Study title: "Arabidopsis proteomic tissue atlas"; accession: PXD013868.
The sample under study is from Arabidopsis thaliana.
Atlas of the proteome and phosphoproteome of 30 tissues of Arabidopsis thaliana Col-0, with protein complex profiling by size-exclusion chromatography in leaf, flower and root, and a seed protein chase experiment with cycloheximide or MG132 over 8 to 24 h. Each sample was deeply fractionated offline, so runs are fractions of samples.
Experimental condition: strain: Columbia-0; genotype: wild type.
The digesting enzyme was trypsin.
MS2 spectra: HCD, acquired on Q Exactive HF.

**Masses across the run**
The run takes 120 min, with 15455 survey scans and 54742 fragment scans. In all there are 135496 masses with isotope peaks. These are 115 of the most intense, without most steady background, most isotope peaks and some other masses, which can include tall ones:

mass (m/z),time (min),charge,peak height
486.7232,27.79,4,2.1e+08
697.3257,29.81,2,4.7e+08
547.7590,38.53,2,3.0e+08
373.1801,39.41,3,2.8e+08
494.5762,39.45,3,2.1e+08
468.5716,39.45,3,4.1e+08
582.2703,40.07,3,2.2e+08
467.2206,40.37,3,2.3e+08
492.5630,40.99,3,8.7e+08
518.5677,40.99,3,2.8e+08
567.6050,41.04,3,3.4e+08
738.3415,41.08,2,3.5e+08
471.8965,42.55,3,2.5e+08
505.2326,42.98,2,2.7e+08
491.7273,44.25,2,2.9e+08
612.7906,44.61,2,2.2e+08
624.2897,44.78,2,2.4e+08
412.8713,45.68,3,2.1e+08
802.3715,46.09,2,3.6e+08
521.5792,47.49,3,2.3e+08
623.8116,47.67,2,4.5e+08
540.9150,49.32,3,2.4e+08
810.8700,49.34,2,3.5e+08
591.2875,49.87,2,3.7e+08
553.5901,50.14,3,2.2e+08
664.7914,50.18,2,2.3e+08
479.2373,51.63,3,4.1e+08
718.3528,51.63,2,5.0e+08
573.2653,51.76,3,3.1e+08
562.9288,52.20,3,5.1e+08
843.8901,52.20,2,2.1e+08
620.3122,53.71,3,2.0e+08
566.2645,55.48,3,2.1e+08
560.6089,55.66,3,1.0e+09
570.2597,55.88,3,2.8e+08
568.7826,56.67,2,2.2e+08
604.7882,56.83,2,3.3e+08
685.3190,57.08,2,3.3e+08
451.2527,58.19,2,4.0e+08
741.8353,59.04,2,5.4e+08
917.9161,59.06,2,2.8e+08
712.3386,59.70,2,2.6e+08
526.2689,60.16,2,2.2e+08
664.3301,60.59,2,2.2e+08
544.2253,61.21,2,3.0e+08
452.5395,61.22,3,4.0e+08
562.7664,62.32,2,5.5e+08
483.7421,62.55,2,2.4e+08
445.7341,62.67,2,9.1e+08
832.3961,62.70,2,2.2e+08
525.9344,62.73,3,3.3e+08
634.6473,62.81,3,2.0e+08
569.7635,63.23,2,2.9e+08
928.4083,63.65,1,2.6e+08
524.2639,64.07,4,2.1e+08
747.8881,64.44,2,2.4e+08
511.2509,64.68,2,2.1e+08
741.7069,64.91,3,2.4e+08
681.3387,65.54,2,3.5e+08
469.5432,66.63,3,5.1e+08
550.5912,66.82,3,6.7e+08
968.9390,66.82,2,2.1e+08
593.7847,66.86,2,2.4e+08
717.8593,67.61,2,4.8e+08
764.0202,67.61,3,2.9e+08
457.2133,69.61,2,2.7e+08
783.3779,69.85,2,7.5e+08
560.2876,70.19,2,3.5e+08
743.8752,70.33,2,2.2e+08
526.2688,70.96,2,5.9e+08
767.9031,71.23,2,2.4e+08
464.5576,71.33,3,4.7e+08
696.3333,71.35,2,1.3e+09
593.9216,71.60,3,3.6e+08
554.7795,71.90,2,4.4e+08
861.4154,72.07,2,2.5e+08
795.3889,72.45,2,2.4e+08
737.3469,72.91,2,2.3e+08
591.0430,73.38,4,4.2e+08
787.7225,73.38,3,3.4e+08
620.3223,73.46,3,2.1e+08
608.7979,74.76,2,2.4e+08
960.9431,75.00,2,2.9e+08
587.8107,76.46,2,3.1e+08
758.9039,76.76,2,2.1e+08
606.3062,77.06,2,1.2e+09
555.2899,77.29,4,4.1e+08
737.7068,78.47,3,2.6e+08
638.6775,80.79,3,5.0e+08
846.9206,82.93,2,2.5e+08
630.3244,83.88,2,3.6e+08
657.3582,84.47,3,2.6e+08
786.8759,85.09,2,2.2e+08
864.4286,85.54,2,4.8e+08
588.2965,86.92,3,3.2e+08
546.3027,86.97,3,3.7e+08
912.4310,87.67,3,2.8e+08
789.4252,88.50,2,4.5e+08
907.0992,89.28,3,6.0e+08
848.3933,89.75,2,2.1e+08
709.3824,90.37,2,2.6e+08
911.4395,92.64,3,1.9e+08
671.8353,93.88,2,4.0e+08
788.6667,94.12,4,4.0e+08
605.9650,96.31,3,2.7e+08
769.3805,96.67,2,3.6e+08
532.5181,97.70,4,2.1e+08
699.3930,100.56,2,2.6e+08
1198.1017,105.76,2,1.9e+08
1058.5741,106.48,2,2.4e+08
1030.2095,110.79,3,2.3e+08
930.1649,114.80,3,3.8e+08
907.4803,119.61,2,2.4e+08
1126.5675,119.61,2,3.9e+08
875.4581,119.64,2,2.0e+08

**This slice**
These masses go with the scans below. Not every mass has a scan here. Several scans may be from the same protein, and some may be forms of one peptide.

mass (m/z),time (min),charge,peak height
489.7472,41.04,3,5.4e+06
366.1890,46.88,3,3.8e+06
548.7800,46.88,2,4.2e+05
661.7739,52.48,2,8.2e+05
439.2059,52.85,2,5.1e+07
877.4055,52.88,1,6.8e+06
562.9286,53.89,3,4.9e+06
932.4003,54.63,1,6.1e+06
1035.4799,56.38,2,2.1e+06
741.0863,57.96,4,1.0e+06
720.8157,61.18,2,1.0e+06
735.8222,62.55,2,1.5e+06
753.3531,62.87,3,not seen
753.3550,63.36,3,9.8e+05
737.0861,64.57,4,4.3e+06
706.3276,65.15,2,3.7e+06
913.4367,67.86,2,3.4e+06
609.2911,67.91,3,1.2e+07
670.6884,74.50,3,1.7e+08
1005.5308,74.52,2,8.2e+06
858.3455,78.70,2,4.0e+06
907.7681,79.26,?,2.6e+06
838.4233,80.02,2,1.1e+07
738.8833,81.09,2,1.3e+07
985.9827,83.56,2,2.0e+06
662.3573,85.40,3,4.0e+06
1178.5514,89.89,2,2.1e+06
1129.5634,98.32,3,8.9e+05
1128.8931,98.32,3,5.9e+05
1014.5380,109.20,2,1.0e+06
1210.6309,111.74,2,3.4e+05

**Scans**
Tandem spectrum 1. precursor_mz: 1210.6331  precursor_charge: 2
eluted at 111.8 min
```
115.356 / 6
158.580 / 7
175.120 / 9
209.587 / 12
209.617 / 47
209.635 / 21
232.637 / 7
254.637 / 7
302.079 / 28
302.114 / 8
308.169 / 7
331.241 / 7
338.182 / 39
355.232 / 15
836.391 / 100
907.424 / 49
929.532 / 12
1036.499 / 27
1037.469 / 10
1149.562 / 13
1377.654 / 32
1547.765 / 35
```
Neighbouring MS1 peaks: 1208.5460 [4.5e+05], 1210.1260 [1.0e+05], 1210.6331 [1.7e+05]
Marked peaks: 175.120 -> y1 +R | 338.182 -> y2 +Y | 836.391 -> y8 | 907.424 -> y9 +A | 1149.562 -> y11 +LE | 1377.654 -> y13 +DI | 1547.765 -> y15 +GI | 355.232 -> b4
Sequence: IIAGLGM(ox)SLGIDILEAPGATGDYR with an M+1 precursor - 0.90
Source protein: Metalloenzyme domain-containing protein (At3g30841, A0A384LE61)

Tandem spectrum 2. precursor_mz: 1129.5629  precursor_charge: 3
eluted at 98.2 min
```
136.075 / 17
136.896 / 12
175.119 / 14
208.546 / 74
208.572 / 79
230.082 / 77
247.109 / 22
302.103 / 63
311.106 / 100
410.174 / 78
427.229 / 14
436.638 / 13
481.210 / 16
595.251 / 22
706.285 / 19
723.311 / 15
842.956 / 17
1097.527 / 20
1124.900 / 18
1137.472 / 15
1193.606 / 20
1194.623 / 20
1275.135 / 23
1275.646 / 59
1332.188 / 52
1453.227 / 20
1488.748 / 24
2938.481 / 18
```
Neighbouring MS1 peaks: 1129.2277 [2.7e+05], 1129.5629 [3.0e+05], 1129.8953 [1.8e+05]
Marked peaks: 175.119 -> y1 +R | 842.956 -> y15^2 | 1193.606 -> y21^2 | 1275.135 -> y22^2 +Y | 311.106 -> b2 +YM(ox) | 410.174 -> b3 +V | 481.210 -> b4 +A | 595.251 -> b5 +N | 723.311 -> b6 +Q | 247.109 -> b2-CH4SO | 706.285 -> b6-NH3 | 427.229 -> ANQL internal | 136.075 -> imm(Y) | 1275.646 -> y22^2 iso1
Sequence: YM(ox)VANQLYELC(cam)EAVGPEPTRTELVPAYVR with an M+2 precursor - 0.85
Source protein: Serine/threonine-protein phosphatase 2A 65 kDa regulatory subunit A beta isoform (PP2AA2, Q38950)

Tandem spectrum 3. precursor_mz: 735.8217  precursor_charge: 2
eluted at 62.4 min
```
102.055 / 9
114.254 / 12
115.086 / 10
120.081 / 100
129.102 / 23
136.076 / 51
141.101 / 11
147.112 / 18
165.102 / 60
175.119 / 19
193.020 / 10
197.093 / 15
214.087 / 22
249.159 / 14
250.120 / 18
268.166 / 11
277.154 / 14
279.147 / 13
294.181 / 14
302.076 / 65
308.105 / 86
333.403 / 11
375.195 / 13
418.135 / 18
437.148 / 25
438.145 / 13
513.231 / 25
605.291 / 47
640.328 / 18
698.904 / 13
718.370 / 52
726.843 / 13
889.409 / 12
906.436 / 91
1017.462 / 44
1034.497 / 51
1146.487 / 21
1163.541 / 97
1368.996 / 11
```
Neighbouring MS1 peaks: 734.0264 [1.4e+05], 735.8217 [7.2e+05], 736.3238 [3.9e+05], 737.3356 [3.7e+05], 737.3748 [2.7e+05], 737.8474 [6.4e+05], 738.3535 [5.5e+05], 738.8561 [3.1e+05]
Marked peaks: 175.119 -> y1 +R | 375.195 -> y3 +AE | 605.291 -> y5 +TE | 718.370 -> y6 +L | 906.436 -> y8 +GM | 1034.497 -> y9 +Q | 1163.541 -> y10 +E | 308.105 -> b2 +FC(cam) | 437.148 -> b3 +E | 889.409 -> y8-NH3 | 1017.462 -> y9-NH3 | 1146.487 -> y10-NH3 | 102.055 -> imm(E) | 120.081 -> imm(F)
Sequence: FC(cam)EQGMLTEAER - 0.99
Source protein: Pentatricopeptide repeat-containing protein At1g10270 (GRP23, Q9SY69)

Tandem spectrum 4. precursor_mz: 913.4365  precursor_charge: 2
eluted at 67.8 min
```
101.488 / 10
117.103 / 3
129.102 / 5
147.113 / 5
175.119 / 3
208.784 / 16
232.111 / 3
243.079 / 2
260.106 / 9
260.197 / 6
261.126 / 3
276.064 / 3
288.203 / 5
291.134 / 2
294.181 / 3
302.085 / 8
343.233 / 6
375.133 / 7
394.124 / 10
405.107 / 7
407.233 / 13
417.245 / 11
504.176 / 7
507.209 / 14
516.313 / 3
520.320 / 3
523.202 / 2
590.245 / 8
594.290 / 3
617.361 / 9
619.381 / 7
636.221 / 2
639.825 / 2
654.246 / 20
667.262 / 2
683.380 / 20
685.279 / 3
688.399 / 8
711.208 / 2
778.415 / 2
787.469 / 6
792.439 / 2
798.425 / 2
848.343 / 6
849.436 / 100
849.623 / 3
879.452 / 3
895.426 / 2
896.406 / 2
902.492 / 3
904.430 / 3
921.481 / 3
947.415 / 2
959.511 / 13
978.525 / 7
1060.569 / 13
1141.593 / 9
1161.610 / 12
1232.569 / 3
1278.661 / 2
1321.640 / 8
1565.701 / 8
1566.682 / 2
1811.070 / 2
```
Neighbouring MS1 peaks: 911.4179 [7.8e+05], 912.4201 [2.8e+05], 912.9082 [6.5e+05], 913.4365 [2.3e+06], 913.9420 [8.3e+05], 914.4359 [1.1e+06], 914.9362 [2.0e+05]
Marked peaks: 147.113 -> y1 +K | 294.181 -> y2 +F | 594.290 -> y5 +GDQ | 778.415 -> y7 +AL | 879.452 -> y8 +T | 978.525 -> y9 +V | 1141.593 -> y10 +Y | 1278.661 -> y11 +H | 639.825 -> y11^2 | 685.279 -> b6 | 848.343 -> b7 +Y | 947.415 -> b8 +V | 1232.569 -> b11 +TAL | 129.102 -> y1-H2O | 667.262 -> b6-H2O | 904.430 -> parent-H2O^2
Sequence: STEETHYVTALGDQFK - 0.90
Source protein: hypothetical protein (At5g12120, A0A178U7T2)
Likely interfering peptide: VC(cam)DEC(cam)TTGDVATVELR, charge 2, m/z 912.91; its peaks: 175.119 -> y1 | 260.106 -> b2 | 288.203 -> y2 | 375.133 -> b3 | 417.245 -> y3 | 504.176 -> b4 | 516.313 -> y4 | 617.361 -> y5 | 688.399 -> y6 | 787.469 -> y7 | 902.492 -> y8 | 959.511 -> y9 | 1060.569 -> y10 | 1161.610 -> y11 | 1321.640 -> y12

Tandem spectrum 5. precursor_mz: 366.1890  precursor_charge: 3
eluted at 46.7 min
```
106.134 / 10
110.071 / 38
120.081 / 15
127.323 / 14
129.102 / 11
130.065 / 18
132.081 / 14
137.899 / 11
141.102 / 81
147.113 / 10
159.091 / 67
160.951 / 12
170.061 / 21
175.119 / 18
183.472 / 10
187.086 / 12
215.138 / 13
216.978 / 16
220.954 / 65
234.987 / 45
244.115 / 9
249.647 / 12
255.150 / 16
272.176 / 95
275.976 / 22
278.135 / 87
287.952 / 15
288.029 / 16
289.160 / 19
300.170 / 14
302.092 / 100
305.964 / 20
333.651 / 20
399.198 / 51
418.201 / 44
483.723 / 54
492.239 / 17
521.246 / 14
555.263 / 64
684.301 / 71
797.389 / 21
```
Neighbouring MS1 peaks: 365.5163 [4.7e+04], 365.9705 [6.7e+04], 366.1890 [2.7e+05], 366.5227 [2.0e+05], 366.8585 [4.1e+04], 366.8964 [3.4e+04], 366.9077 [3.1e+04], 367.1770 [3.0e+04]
Marked peaks: 175.119 -> y1 +R | 289.160 -> y2 +N | 418.201 -> y3 +E | 555.263 -> y4 +H | 278.135 -> y4^2 | 684.301 -> y5 +E | 797.389 -> y6 +L | 399.198 -> y6^2 | 492.239 -> y7^2 +W | 300.170 -> b2 +LW | 333.651 -> y5-H2O^2 | 483.723 -> y7-NH3^2 | 272.176 -> a2 | 110.071 -> imm(H) | 159.091 -> imm(W)
Sequence: LWLEHENR - 0.99
Source protein: Probable protein phosphatase 2C 35 (At3g06270, Q7XJ53)

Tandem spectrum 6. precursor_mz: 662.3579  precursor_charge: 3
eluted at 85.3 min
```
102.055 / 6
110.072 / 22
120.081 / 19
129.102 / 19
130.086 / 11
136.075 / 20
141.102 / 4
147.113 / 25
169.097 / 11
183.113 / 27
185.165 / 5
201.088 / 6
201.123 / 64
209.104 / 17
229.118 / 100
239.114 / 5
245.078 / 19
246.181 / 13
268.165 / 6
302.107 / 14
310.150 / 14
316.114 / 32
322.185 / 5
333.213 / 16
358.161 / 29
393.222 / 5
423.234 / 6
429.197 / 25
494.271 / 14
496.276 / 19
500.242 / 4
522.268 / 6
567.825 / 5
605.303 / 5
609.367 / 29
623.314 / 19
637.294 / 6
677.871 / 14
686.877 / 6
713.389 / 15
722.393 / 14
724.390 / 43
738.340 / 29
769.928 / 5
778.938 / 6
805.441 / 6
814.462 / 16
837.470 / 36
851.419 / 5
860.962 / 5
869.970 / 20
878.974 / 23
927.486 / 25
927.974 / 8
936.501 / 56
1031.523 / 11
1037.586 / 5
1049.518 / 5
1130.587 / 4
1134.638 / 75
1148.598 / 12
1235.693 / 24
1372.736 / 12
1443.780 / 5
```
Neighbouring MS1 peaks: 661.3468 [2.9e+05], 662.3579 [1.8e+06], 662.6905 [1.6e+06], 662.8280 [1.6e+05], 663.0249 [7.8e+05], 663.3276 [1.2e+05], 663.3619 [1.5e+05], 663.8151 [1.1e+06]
Marked peaks: 147.113 -> y1 +K | 246.181 -> y2 +V | 333.213 -> y3 +S | 496.276 -> y4 +Y | 609.367 -> y5 +L | 724.390 -> y6 +D | 837.470 -> y7 +I | 1037.586 -> y9 +TV | 1134.638 -> y10 +P | 567.825 -> y10^2 | 1235.693 -> y11 +T | 1372.736 -> y12 +H | 686.877 -> y12^2 | 1443.780 -> y13 +A | 722.393 -> y13^2 | 778.938 -> y14^2 +I | 814.462 -> y15^2 +A | 878.974 -> y16^2 +E | 936.501 -> y17^2 +D | 229.118 -> b2 +ID | 358.161 -> b3 +E | 429.197 -> b4 +A | 851.419 -> b8 | 1049.518 -> b10 +PT | 1148.598 -> b11 +V | 129.102 -> y1-H2O | 130.086 -> y1-NH3 | 677.871 -> y12-H2O^2 | 713.389 -> y13-H2O^2 | 769.928 -> y14-H2O^2 | 805.441 -> y15-H2O^2 | 869.970 -> y16-H2O^2 | 927.486 -> y17-H2O^2 | 927.974 -> y17-NH3^2 | 1031.523 -> b10-H2O | 1130.587 -> b11-H2O | 201.123 -> a2 | 201.088 -> EA internal | 209.104 -> AH internal | 239.114 -> HT internal | 245.078 -> DE internal | 310.150 -> AHT internal | 316.114 -> DEA internal | 322.185 -> IAH internal | 393.222 -> AIAH internal | 423.234 -> IAHT internal | 102.055 -> imm(E) | 110.072 -> imm(H) | 136.075 -> imm(Y)
Sequence: IDEAIAHTPTVIDLYSVK - 0.99
Source protein: N-terminal acetyltransferase A complex auxiliary subunit NAA15 (NAA15, Q8VZM1)

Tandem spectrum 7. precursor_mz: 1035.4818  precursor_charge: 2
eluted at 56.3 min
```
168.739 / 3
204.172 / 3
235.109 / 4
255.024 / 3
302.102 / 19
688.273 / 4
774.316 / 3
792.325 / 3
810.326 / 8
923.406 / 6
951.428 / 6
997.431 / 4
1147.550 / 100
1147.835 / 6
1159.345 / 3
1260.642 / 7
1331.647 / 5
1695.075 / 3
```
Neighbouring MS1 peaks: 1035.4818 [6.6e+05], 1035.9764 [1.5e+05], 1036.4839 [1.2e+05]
Marked peaks: 951.428 -> y9 | 1147.550 -> y11 +PV | 1260.642 -> y12 +I | 1331.647 -> y13 +A | 235.109 -> b2 +YA | 810.326 -> b8 | 923.406 -> b9 +I | 792.325 -> b8-H2O
Sequence: YASESSNAIPVSSDDEALSK - 0.90
Source protein: Small RNA degrading nuclease 5 (SDN5, Q8L7M4)

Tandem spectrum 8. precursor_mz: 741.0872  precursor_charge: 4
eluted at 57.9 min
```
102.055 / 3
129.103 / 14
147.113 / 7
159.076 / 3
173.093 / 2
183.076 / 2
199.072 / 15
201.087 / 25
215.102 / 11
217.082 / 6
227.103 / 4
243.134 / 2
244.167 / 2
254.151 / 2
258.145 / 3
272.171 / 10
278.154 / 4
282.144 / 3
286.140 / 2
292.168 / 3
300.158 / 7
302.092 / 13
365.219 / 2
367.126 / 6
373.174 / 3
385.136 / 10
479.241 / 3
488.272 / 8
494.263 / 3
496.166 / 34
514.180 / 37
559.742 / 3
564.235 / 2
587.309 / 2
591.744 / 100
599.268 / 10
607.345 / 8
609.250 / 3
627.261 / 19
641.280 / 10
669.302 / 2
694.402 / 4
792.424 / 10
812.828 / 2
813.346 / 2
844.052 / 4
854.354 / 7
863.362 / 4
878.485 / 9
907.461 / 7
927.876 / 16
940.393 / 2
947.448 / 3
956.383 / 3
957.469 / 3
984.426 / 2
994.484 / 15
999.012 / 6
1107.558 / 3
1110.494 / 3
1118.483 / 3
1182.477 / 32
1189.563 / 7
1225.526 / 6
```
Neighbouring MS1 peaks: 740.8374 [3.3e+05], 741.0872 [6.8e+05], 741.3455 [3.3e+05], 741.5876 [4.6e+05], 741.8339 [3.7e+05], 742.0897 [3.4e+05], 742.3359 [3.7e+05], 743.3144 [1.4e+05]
Marked peaks: 147.113 -> y1 +K | 365.219 -> y3 +AF | 494.263 -> y4 +E | 607.345 -> y5 +L | 792.424 -> y7 +GQ | 907.461 -> y8 +D | 994.484 -> y9 +S | 1107.558 -> y10 +L | 812.828 -> b15^2 | 863.362 -> b16^2 +T | 927.876 -> b17^2 +E | 984.426 -> b18^2 +L | 129.103 -> y1-H2O | 854.354 -> b16-H2O^2 | 1225.526 -> b23-H2O^2 | 102.055 -> imm(E)
Sequence: KSNEN(deam)GDTPNHPM(ox)GQTELSDGQLEAFK - 0.60; KSNENGDTPN(deam)HPM(ox)GQTELSDGQLEAFK - 0.10; KSN(deam)ENGDTPNHPM(ox)GQTELSDGQLEAFK - 0.10
These differ only in where the modification sits.
Source protein: N-terminal acetyltransferase A complex auxiliary subunit NAA15 (NAA15, Q8VZM1), if the peptide is right

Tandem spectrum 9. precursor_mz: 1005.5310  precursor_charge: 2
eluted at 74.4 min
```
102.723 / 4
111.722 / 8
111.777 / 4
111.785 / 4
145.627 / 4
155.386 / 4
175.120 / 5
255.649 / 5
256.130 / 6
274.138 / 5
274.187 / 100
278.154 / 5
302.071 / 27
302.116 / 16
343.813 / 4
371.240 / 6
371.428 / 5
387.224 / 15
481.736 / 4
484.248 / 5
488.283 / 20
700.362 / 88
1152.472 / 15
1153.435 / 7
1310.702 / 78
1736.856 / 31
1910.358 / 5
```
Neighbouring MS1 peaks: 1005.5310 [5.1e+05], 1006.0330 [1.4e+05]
Marked peaks: 175.120 -> y1 +R | 274.187 -> y2 +V | 488.283 -> y4 +VD | 700.362 -> y6 +PD | 371.240 -> b3 +TIR | 1310.702 -> b12 | 1736.856 -> b16
Sequence: TIRPGLVELSEDPDVDVR - 0.90
Source protein: Serine/threonine-protein phosphatase 2A 65 kDa regulatory subunit A beta isoform (PP2AA2, Q38950)

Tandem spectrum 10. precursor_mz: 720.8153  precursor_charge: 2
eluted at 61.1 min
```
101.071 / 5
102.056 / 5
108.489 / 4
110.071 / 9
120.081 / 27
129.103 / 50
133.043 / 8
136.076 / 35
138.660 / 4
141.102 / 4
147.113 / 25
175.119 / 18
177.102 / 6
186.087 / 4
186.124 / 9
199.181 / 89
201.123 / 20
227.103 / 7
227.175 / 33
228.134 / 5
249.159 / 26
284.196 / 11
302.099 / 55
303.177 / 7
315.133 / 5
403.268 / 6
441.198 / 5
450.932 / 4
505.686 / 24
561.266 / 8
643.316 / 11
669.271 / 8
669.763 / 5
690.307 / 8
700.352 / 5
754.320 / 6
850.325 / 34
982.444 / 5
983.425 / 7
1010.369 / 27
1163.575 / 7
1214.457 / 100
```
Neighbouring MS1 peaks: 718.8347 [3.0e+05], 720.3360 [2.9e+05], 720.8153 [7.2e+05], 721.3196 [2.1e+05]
Marked peaks: 175.119 -> y1 +R | 303.177 -> y2 +Q | 561.266 -> y4 +EE | 690.307 -> y5 +E | 850.325 -> y6 +C(cam) | 1010.369 -> y7 +C(cam) | 505.686 -> y7^2 | 1214.457 -> y9 +GF | 227.175 -> b2 +LI | 284.196 -> b3 +G | 199.181 -> a2 | 101.071 -> imm(Q) | 102.056 -> imm(E) | 120.081 -> imm(F) | 133.043 -> imm(C(cam))
Sequence: LIGFC(cam)C(cam)EEEQR - 0.99
Source protein: Probable serine/threonine-protein kinase PBL12 (PBL12, O64842)

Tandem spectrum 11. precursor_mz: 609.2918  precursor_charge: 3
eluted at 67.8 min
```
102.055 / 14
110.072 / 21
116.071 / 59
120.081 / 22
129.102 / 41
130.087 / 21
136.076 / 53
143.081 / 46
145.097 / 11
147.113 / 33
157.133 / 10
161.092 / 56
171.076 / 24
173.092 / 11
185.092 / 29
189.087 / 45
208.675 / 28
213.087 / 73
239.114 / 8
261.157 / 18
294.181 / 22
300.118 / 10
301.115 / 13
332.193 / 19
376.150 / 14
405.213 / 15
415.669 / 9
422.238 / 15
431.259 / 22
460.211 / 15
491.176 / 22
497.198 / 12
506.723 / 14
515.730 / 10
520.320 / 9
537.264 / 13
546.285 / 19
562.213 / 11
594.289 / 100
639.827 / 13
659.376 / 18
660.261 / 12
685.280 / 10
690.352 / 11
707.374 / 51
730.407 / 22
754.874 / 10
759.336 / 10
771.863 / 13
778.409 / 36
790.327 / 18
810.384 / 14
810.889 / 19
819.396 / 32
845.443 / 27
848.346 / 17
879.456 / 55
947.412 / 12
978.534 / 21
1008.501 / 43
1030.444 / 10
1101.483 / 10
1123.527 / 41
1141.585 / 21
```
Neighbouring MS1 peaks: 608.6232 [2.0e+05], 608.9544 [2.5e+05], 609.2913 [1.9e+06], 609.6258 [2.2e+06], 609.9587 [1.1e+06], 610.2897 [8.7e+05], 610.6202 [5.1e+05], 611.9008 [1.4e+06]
The same neutral mass as scan 4, at another charge and at about the same time. Shared peaks include that scan's y1, y2, y5, y7, y8, y9, y10 and y11^2.
Marked peaks: 147.113 -> y1 +K | 294.181 -> y2 +F | 422.238 -> y3 +Q | 537.264 -> y4 +D | 594.289 -> y5 +G | 707.374 -> y6 +L | 778.409 -> y7 +A | 879.456 -> y8 +T | 978.534 -> y9 +V | 1141.585 -> y10 +Y | 639.827 -> y11^2 +H | 690.352 -> y12^2 +T | 754.874 -> y13^2 +E | 819.396 -> y14^2 +E | 189.087 -> b2 +ST | 685.280 -> b6 | 848.346 -> b7 +Y | 947.412 -> b8 +V | 129.102 -> y1-H2O | 130.087 -> y1-NH3 | 405.213 -> y3-NH3 | 810.384 -> y14-H2O^2 | 810.889 -> y14-NH3^2 | 171.076 -> b2-H2O | 300.118 -> b3-H2O | 415.669 -> b7-H2O^2 | 1030.444 -> b9-H2O | 515.730 -> b9-H2O^2 | 1101.483 -> b10-H2O | 161.092 -> a2 | 145.097 -> TA-CO internal | 173.092 -> TA internal | 239.114 -> TH internal | 301.115 -> GDQ internal | 497.198 -> EETH internal | 102.055 -> imm(E) | 110.072 -> imm(H) | 120.081 -> imm(F) | 136.076 -> imm(Y)
Sequence: STEETHYVTALGDQFK - 0.99
Source protein: hypothetical protein (At5g12120, A0A178U7T2)

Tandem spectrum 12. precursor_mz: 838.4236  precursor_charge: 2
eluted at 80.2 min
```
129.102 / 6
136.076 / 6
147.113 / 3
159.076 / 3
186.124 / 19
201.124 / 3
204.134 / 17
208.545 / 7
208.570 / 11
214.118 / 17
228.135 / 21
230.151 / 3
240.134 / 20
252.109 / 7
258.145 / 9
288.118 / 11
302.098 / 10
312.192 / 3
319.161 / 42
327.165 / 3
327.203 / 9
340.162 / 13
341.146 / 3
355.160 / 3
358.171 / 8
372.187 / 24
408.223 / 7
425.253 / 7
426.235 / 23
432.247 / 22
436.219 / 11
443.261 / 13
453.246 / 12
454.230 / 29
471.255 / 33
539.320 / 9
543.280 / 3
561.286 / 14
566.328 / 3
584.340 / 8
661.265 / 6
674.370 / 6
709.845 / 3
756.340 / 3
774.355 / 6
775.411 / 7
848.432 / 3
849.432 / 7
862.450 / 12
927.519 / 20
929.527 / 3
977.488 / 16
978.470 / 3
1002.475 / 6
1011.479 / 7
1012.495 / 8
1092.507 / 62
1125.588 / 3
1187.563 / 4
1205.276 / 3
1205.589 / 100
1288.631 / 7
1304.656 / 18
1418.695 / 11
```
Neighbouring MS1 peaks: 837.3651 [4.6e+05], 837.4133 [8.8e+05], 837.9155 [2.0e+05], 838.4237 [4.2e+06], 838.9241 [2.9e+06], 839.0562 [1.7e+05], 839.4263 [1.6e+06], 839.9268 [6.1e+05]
Marked peaks: 147.113 -> y1 +K | 204.134 -> y2 +G | 319.161 -> y3 +N(deam) | 432.247 -> y4 +I | 561.286 -> y5 +E | 674.370 -> y6 +L | 775.411 -> y7 +T | 862.450 -> y8 +S | 1092.507 -> y10 +DD | 1205.589 -> y11 +I | 1304.656 -> y12 +V | 1418.695 -> y13 +N | 258.145 -> b3 +GSI | 372.187 -> b4 +N | 471.255 -> b5 +V | 584.340 -> b6 +I | 1002.475 -> b10 | 129.102 -> y1-H2O | 186.124 -> y2-H2O | 543.280 -> y5-H2O | 240.134 -> b3-H2O | 355.160 -> b4-NH3 | 453.246 -> b5-H2O | 454.230 -> b5-NH3 | 566.328 -> b6-H2O | 230.151 -> a3 | 443.261 -> a5 | 201.124 -> SI internal | 214.118 -> NV internal | 228.135 -> IN internal | 327.203 -> INV internal
Sequence: GSINVIDDSTLEIN(deam)GK - 0.99
Source protein: Glyceraldehyde-3-phosphate dehydrogenase GAPCP1, chloroplastic (GAPCP1, Q9SAJ6)

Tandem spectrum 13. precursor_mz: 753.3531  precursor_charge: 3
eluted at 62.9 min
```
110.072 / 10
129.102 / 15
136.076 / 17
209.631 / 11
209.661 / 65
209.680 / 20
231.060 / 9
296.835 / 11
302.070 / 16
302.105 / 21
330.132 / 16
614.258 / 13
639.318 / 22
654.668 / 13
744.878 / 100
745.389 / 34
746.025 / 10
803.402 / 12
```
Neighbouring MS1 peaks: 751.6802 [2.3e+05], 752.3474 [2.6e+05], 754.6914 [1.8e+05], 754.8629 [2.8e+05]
Marked peaks: 744.878 -> y14^2 | 231.060 -> b2 +DD | 330.132 -> b3 +V | 639.318 -> y12-NH3^2 | 110.072 -> imm(H) | 136.076 -> imm(Y)
Sequence: DDVYNYPPGHNTLGDLPQSR - 0.60
Source protein: SUPPRESSOR OF ABI3-5 (SUA, F4JCU0), if the peptide is right

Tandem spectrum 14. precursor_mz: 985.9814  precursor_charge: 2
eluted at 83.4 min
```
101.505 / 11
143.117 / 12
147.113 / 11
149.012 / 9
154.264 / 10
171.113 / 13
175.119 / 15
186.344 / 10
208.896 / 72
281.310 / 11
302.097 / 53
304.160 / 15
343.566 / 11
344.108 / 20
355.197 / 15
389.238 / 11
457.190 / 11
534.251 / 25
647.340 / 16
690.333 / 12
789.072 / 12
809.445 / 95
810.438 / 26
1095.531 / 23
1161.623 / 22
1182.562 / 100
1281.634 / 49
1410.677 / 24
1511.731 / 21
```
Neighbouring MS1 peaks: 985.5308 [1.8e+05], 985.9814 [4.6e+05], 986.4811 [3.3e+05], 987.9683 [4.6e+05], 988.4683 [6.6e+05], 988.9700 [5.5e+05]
Marked peaks: 175.119 -> y1 +R | 304.160 -> y2 +E | 534.251 -> y4 +TE | 647.340 -> y5 +I | 1095.531 -> y9 | 1182.562 -> y10 +S | 1281.634 -> y11 +V | 1410.677 -> y12 +E | 1511.731 -> y13 +T | 171.113 -> b2 +GI | 690.333 -> b7 | 355.197 -> b4-H2O | 143.117 -> a2
Sequence: GITTSTEVSSFDVITEER - 0.99
Source protein: SUPPRESSOR OF ABI3-5 (SUA, F4JCU0)

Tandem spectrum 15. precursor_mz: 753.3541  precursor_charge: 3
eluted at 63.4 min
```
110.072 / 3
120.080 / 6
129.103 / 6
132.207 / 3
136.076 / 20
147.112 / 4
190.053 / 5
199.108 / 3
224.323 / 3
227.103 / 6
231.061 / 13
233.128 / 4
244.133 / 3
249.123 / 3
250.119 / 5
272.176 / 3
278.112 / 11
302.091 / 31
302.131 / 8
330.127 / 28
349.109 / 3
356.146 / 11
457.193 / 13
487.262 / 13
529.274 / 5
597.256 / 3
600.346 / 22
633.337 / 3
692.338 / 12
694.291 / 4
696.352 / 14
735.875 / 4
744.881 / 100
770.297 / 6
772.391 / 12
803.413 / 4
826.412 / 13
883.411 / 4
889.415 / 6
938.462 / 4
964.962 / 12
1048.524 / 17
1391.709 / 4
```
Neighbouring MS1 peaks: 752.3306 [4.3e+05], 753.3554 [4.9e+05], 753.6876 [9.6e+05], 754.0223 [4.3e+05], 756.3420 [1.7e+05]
Marked peaks: 487.262 -> y4 | 244.133 -> y4^2 | 600.346 -> y5 +L | 772.391 -> y7 +GD | 1391.709 -> y13 | 696.352 -> y13^2 | 744.881 -> y14^2 +P | 826.412 -> y15^2 +Y | 964.962 -> y17^2 +YN | 231.061 -> b2 +DD | 330.127 -> b3 +V | 770.297 -> b6 +YNY | 735.875 -> y14-H2O^2 | 302.131 -> a3 | 250.119 -> YN-CO internal | 278.112 -> YN internal | 110.072 -> imm(H) | 136.076 -> imm(Y)
Sequence: DDVYNYPPGHNTLGDLPQSR - 0.90
Source protein: SUPPRESSOR OF ABI3-5 (SUA, F4JCU0)

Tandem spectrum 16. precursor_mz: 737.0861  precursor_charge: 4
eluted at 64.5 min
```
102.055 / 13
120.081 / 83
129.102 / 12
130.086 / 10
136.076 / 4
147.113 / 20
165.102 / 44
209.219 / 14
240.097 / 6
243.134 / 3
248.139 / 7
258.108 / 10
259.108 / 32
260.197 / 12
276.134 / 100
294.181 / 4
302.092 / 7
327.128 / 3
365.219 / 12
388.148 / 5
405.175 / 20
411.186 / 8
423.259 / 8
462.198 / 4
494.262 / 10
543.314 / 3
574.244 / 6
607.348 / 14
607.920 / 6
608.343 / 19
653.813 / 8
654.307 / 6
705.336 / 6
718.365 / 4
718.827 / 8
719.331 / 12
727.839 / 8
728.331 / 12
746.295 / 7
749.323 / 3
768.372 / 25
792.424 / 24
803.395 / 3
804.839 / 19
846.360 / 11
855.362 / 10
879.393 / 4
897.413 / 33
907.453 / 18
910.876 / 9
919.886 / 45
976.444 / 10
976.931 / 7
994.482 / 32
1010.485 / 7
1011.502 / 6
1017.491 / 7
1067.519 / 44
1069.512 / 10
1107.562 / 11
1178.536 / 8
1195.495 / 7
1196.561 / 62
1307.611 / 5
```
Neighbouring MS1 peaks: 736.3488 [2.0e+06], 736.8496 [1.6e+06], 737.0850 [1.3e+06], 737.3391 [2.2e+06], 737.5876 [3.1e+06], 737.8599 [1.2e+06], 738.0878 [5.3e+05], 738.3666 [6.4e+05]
Marked peaks: 147.113 -> y1 +K | 294.181 -> y2 +F | 365.219 -> y3 +A | 494.262 -> y4 +E | 607.348 -> y5 +L | 792.424 -> y7 +GQ | 907.453 -> y8 +D | 994.482 -> y9 +S | 1107.562 -> y10 +L | 574.244 -> b5 | 746.295 -> b7 +GD | 1195.495 -> b11 | 804.839 -> b15^2 | 855.362 -> b16^2 +T | 919.886 -> b17^2 +E | 129.102 -> y1-H2O | 130.086 -> y1-NH3 | 846.360 -> b16-H2O^2 | 910.876 -> b17-H2O^2 | 388.148 -> SDGQ internal | 102.055 -> imm(E) | 120.081 -> imm(F)
Sequence: KSNEN(deam)GDTPNHPMGQTELSDGQLEAFK - 0.80; KSN(deam)ENGDTPNHPMGQTELSDGQLEAFK - 0.10
These differ only in where the modification sits.
Source protein: N-terminal acetyltransferase A complex auxiliary subunit NAA15 (NAA15, Q8VZM1)

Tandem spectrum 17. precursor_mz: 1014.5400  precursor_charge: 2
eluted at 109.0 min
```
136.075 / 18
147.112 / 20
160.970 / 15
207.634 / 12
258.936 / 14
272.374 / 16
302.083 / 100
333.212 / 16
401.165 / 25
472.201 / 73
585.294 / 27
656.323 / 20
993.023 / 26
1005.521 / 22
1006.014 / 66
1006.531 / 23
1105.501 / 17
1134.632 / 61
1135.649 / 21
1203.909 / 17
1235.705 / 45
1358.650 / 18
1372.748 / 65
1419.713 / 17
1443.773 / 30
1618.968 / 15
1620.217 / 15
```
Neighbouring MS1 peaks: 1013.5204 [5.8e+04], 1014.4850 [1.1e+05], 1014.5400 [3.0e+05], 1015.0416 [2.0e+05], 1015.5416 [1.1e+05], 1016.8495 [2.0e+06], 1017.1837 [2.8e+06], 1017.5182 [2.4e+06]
Relative to scan 6, the neutral mass is about 43.01 Da heavier. Recurring here: that scan's y1, y3, y10, y11, y12 and y13. Shifted by that mass: that scan's b3 to 401.165, b4 to 472.201.
Marked peaks: 147.112 -> y1 +K | 333.212 -> y3 +SV | 1134.632 -> y10 | 1235.705 -> y11 +T | 1372.748 -> y12 +H | 1443.773 -> y13 +A | 401.165 -> b3 +(carb)-IDE | 472.201 -> b4 +A | 585.294 -> b5 +I | 656.323 -> b6 +A | 1419.713 -> b13 | 1005.521 -> parent-H2O^2 | 1006.014 -> parent-NH3^2 | 136.075 -> imm(Y)
Sequence: (carb)-IDEAIAHTPTVIDLYSVK - 0.90
Source protein: N-terminal acetyltransferase A complex auxiliary subunit NAA15 (NAA15, Q8VZM1)

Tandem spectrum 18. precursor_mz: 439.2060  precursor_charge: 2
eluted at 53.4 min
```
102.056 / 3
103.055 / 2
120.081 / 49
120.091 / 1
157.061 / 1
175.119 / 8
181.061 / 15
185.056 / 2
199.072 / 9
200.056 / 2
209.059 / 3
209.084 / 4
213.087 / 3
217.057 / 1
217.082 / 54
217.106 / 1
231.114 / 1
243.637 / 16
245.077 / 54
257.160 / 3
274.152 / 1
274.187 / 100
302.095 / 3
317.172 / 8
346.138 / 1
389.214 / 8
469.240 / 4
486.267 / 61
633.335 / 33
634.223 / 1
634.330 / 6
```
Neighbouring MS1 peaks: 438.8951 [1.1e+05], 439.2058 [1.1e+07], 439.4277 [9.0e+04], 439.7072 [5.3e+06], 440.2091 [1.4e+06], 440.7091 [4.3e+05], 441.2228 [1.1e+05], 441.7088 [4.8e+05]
Marked peaks: 175.119 -> y1 +R | 274.187 -> y2 +V | 389.214 -> y3 +D | 486.267 -> y4 +P | 243.637 -> y4^2 | 633.335 -> y5 +F | 317.172 -> y5^2 | 245.077 -> b2 +DE | 257.160 -> y2-NH3 | 469.240 -> y4-NH3 | 217.082 -> a2 | 213.087 -> PD internal | 102.056 -> imm(E) | 120.081 -> imm(F)
Sequence: DEFPDVR - 0.99
Source protein: Serine/threonine-protein phosphatase 2A 65 kDa regulatory subunit A beta isoform (PP2AA2, Q38950) (or a close relative)

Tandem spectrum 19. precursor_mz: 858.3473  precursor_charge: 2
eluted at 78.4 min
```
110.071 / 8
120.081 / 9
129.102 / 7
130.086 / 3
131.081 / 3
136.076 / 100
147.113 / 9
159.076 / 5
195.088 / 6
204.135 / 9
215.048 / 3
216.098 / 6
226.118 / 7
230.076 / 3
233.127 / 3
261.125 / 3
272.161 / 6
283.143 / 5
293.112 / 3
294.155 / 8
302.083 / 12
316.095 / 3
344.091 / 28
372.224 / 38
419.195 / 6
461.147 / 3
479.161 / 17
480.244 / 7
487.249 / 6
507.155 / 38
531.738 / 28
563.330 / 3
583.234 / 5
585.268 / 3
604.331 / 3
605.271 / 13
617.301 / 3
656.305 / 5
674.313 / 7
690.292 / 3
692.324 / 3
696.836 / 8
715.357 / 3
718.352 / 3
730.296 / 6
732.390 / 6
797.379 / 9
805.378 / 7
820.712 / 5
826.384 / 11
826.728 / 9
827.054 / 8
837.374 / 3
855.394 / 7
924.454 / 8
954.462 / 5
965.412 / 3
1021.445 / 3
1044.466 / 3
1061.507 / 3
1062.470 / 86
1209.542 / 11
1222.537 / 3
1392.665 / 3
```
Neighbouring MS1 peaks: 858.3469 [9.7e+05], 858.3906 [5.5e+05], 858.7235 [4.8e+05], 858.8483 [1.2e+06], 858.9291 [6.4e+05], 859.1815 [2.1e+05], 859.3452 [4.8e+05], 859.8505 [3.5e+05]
Marked peaks: 147.113 -> y1 +K | 204.135 -> y2 +G | 480.244 -> y4 +FE | 617.301 -> y5 +H | 718.352 -> y6 +T | 805.378 -> y7 +S | 965.412 -> y8 +C(cam) | 1062.470 -> y9 +P | 531.738 -> y9^2 | 1209.542 -> y10 +F | 605.271 -> y10^2 | 215.048 -> b2 +C(pyrocam)A | 344.091 -> b3 +E | 507.155 -> b4 +Y | 129.102 -> y1-H2O | 130.086 -> y1-NH3 | 1044.466 -> y9-H2O | 316.095 -> a3 | 479.161 -> a4 | 293.112 -> EY internal | 730.296 -> PC(cam)STHF internal | 110.071 -> imm(H) | 120.081 -> imm(F) | 136.076 -> imm(Y)
Sequence: C(pyrocam)AEYFPC(cam)STHFEGK - 0.75
Source protein: N-terminal acetyltransferase A complex auxiliary subunit NAA15 (NAA15, Q8VZM1), if the peptide is right

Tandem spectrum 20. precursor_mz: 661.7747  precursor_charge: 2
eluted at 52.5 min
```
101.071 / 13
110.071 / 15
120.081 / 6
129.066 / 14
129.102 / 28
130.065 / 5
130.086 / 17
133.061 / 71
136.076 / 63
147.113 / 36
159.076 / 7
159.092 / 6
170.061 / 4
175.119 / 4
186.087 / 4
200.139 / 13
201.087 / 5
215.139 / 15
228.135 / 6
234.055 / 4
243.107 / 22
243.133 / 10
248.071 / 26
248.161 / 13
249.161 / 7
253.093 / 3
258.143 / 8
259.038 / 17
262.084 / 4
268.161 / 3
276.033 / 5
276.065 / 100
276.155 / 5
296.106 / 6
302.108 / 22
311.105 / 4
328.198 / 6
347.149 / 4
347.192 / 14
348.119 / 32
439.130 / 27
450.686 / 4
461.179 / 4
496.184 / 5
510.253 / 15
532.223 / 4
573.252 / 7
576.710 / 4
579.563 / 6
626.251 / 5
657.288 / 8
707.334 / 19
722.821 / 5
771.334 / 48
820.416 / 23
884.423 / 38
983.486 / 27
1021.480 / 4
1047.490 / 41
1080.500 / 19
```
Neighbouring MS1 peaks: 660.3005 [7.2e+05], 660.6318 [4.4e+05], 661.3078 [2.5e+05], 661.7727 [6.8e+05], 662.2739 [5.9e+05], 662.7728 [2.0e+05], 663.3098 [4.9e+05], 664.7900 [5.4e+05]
Marked peaks: 147.113 -> y1 +K | 276.155 -> y2 +E | 347.192 -> y3 +A | 510.253 -> y4 +Y | 657.288 -> y5 +M(ox) | 771.334 -> y6 +N | 884.423 -> y7 +L | 1047.490 -> y8 +Y | 276.065 -> b2 +DC(cam) | 439.130 -> b3 +Y | 129.102 -> y1-H2O | 130.086 -> y1-NH3 | 258.143 -> y2-H2O | 707.334 -> y6-CH4SO | 820.416 -> y7-CH4SO | 983.486 -> y8-CH4SO | 248.071 -> a2 | 200.139 -> LN-CO internal | 201.087 -> AE internal | 228.135 -> LN internal | 262.084 -> NM(ox) internal | 311.105 -> M(ox)Y internal | 496.184 -> NM(ox)YA internal | 136.076 -> imm(Y)
Sequence: DC(cam)YLNM(ox)YAEK - 0.99
Source protein: hypothetical protein (At5g58020, A0A654GCH3)

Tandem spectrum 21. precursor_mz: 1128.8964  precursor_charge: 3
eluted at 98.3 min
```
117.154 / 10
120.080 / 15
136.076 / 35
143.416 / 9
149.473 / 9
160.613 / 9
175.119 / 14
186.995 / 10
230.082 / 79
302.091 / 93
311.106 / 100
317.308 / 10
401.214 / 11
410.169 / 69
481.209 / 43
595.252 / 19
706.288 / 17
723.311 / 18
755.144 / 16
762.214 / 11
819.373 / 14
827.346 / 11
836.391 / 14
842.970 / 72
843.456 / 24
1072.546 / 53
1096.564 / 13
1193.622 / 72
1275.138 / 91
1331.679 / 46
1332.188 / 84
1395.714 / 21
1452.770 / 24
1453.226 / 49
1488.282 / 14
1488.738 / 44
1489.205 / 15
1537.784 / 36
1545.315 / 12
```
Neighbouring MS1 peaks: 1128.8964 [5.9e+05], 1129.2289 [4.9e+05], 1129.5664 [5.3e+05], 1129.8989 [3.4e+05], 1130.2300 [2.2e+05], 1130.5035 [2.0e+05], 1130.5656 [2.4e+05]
Marked peaks: 175.119 -> y1 +R | 1072.546 -> y19^2 | 1193.622 -> y21^2 +EL | 1275.138 -> y22^2 +Y | 1331.679 -> y23^2 +L | 1395.714 -> y24^2 +Q | 1537.784 -> y27^2 +VAN | 311.106 -> b2 +YM(ox) | 410.169 -> b3 +V | 481.209 -> b4 +A | 595.252 -> b5 +N | 723.311 -> b6 +Q | 836.391 -> b7 +L | 706.288 -> b6-NH3 | 819.373 -> b7-NH3 | 136.076 -> imm(Y) | 1332.188 -> y23^2 iso1
Sequence: YM(ox)VANQLYELC(cam)EAVGPEPTRTELVPAYVR - 0.90
Source protein: Serine/threonine-protein phosphatase 2A 65 kDa regulatory subunit A beta isoform (PP2AA2, Q38950)

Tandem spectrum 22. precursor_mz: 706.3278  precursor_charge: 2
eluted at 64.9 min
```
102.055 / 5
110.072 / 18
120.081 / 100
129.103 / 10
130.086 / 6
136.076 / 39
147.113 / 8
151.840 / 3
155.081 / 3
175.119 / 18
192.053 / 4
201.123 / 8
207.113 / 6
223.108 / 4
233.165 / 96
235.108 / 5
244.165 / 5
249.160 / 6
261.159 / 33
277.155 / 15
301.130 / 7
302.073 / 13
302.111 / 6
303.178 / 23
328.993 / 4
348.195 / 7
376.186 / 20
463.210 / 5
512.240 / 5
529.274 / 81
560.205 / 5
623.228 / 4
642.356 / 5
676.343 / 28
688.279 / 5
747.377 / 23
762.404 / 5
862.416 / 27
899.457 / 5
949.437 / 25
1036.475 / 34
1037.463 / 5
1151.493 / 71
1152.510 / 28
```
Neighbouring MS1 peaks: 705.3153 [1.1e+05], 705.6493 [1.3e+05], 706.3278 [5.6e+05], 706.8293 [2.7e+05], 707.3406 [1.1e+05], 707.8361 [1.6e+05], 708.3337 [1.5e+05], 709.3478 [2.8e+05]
Marked peaks: 175.119 -> y1 +R | 303.178 -> y2 +Q | 529.274 -> y4 +PE | 676.343 -> y5 +F | 747.377 -> y6 +A | 862.416 -> y7 +D | 949.437 -> y8 +S | 1036.475 -> y9 +S | 1151.493 -> y10 +D | 261.159 -> b2 +FL | 376.186 -> b3 +D | 512.240 -> y4-NH3 | 233.165 -> a2 | 348.195 -> a3 | 102.055 -> imm(E) | 120.081 -> imm(F)
Sequence: FLDSSDAFPEQR - 0.99
Source protein: Regulatory-associated protein of TOR 2 (RAPTOR2, Q9LZW9)

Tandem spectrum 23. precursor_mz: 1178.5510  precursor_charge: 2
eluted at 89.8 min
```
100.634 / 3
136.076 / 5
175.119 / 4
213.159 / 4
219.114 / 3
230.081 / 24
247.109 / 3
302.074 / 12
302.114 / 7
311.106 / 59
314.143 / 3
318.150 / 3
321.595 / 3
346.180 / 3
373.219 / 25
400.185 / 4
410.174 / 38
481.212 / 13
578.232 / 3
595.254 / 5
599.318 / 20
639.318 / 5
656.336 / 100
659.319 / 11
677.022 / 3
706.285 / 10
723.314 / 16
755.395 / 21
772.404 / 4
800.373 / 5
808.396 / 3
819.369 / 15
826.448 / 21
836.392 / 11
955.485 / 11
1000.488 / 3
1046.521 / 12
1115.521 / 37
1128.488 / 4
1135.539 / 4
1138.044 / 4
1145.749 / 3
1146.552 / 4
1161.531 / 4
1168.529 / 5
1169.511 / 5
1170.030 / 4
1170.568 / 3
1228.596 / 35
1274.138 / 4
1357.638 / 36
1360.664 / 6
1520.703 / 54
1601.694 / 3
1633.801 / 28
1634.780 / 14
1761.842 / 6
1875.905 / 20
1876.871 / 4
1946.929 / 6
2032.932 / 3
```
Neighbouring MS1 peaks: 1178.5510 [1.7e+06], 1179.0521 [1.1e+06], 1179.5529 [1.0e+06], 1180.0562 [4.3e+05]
Relative to scan 21, this peptide measures about 1028.58 Da lighter. The peaks in common include scan 21's b2, b3, b4, b5, b6, b7 and y1.
Marked peaks: 175.119 -> y1 +R | 373.219 -> y3 +PT | 599.318 -> y5 +PE | 656.336 -> y6 +G | 755.395 -> y7 +V | 826.448 -> y8 +A | 955.485 -> y9 +E | 1115.521 -> y10 +C(cam) | 1228.596 -> y11 +L | 1357.638 -> y12 +E | 1520.703 -> y13 +Y | 1633.801 -> y14 +L | 1761.842 -> y15 +Q | 1875.905 -> y16 +N | 1946.929 -> y17 +A | 311.106 -> b2 +YM(ox) | 410.174 -> b3 +V | 481.212 -> b4 +A | 595.254 -> b5 +N | 723.314 -> b6 +Q | 836.392 -> b7 +L | 1128.488 -> b9 +YE | 1601.694 -> b13 | 639.318 -> y6-NH3 | 808.396 -> y14-H2O^2 | 247.109 -> b2-CH4SO | 578.232 -> b5-NH3 | 659.319 -> b6-CH4SO | 706.285 -> b6-NH3 | 819.369 -> b7-NH3 | 1146.552 -> parent-CH4SO^2 | 1170.030 -> parent-NH3^2 | 314.143 -> ANQ internal | 318.150 -> M(ox)VA internal | 136.076 -> imm(Y)
Sequence: YM(ox)VANQLYELC(cam)EAVGPEPTR - 0.99
Source protein: Serine/threonine-protein phosphatase 2A 65 kDa regulatory subunit A beta isoform (PP2AA2, Q38950) (or a close relative)

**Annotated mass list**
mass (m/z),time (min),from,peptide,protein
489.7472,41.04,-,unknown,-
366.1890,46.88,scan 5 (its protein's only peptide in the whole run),LWLEHENR,At3g06270 (rests on one peptide)
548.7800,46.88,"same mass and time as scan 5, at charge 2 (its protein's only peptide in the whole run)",LWLEHENR,At3g06270 (rests on one peptide)
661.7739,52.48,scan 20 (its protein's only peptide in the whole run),DC(cam)YLNM(ox)YAEK,hypothetical protein (A0A654GCH3) (rests on one peptide)
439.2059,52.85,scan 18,DEFPDVR,PP2AA2 (or a close relative)
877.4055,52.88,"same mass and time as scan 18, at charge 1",DEFPDVR,PP2AA2 (or a close relative)
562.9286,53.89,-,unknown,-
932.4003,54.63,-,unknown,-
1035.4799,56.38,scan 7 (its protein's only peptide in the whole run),YASESSNAIPVSSDDEALSK,SDN5 (rests on one peptide)
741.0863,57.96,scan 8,KSNEN(deam)GDTPNHPM(ox)GQTELSDGQLEAFK (uncertain),"NAA15, if the peptide is right"
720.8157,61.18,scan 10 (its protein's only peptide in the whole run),LIGFC(cam)C(cam)EEEQR,PBL12 (rests on one peptide)
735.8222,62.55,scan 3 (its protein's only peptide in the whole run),FC(cam)EQGMLTEAER,GRP23 (rests on one peptide)
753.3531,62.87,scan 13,DDVYNYPPGHNTLGDLPQSR (uncertain),"SUA, if the peptide is right"
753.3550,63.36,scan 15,DDVYNYPPGHNTLGDLPQSR,SUA
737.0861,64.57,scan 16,KSNEN(deam)GDTPNHPMGQTELSDGQLEAFK (site uncertain),NAA15
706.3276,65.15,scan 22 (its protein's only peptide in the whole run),FLDSSDAFPEQR,RAPTOR2 (rests on one peptide)
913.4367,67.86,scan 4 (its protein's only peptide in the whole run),STEETHYVTALGDQFK,hypothetical protein (A0A178U7T2) (rests on one peptide)
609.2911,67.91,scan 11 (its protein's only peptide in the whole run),STEETHYVTALGDQFK,hypothetical protein (A0A178U7T2) (rests on one peptide)
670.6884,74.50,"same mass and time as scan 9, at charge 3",TIRPGLVELSEDPDVDVR,PP2AA2
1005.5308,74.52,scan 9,TIRPGLVELSEDPDVDVR,PP2AA2
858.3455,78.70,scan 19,C(pyrocam)AEYFPC(cam)STHFEGK (uncertain),"NAA15, if the peptide is right"
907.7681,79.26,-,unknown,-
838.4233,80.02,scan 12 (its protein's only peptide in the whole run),GSINVIDDSTLEIN(deam)GK,GAPCP1 (rests on one peptide)
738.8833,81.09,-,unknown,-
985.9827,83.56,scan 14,GITTSTEVSSFDVITEER,SUA
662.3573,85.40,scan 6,IDEAIAHTPTVIDLYSVK,NAA15
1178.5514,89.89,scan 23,YM(ox)VANQLYELC(cam)EAVGPEPTR,PP2AA2 (or a close relative)
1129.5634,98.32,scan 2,YM(ox)VANQLYELC(cam)EAVGPEPTRTELVPAYVR with an M+2 precursor,PP2AA2
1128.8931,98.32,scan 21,YM(ox)VANQLYELC(cam)EAVGPEPTRTELVPAYVR,PP2AA2
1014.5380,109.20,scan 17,(carb)-IDEAIAHTPTVIDLYSVK,NAA15
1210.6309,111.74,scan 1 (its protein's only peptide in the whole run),IIAGLGM(ox)SLGIDILEAPGATGDYR with an M+1 precursor,Metalloenzyme domain-containing protein (A0A384LE61) (rests on one peptide)

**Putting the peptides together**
- Scans 2, 9, 18, 21 and 23: 4 peptides of Serine/threonine-protein phosphatase 2A 65 kDa regulatory subunit A beta isoform (PP2AA2, Q38950). These scans cover residues 259-287, 369-375 and 553-570 of its 587 residues. 2 of the peptides could also come from a close relative.
- Scans 6, 16 and 17: 2 peptides of N-terminal acetyltransferase A complex auxiliary subunit NAA15 (NAA15, Q8VZM1). These scans cover residues 403-420 and 865-891 of its 897 residues. Scans 8 and 19 may belong here too.
- Scans 14 and 15: 2 peptides of SUPPRESSOR OF ABI3-5 (SUA, F4JCU0). These scans cover residues 47-66 and 907-924 of its 1007 residues. Scan 13 may belong here too.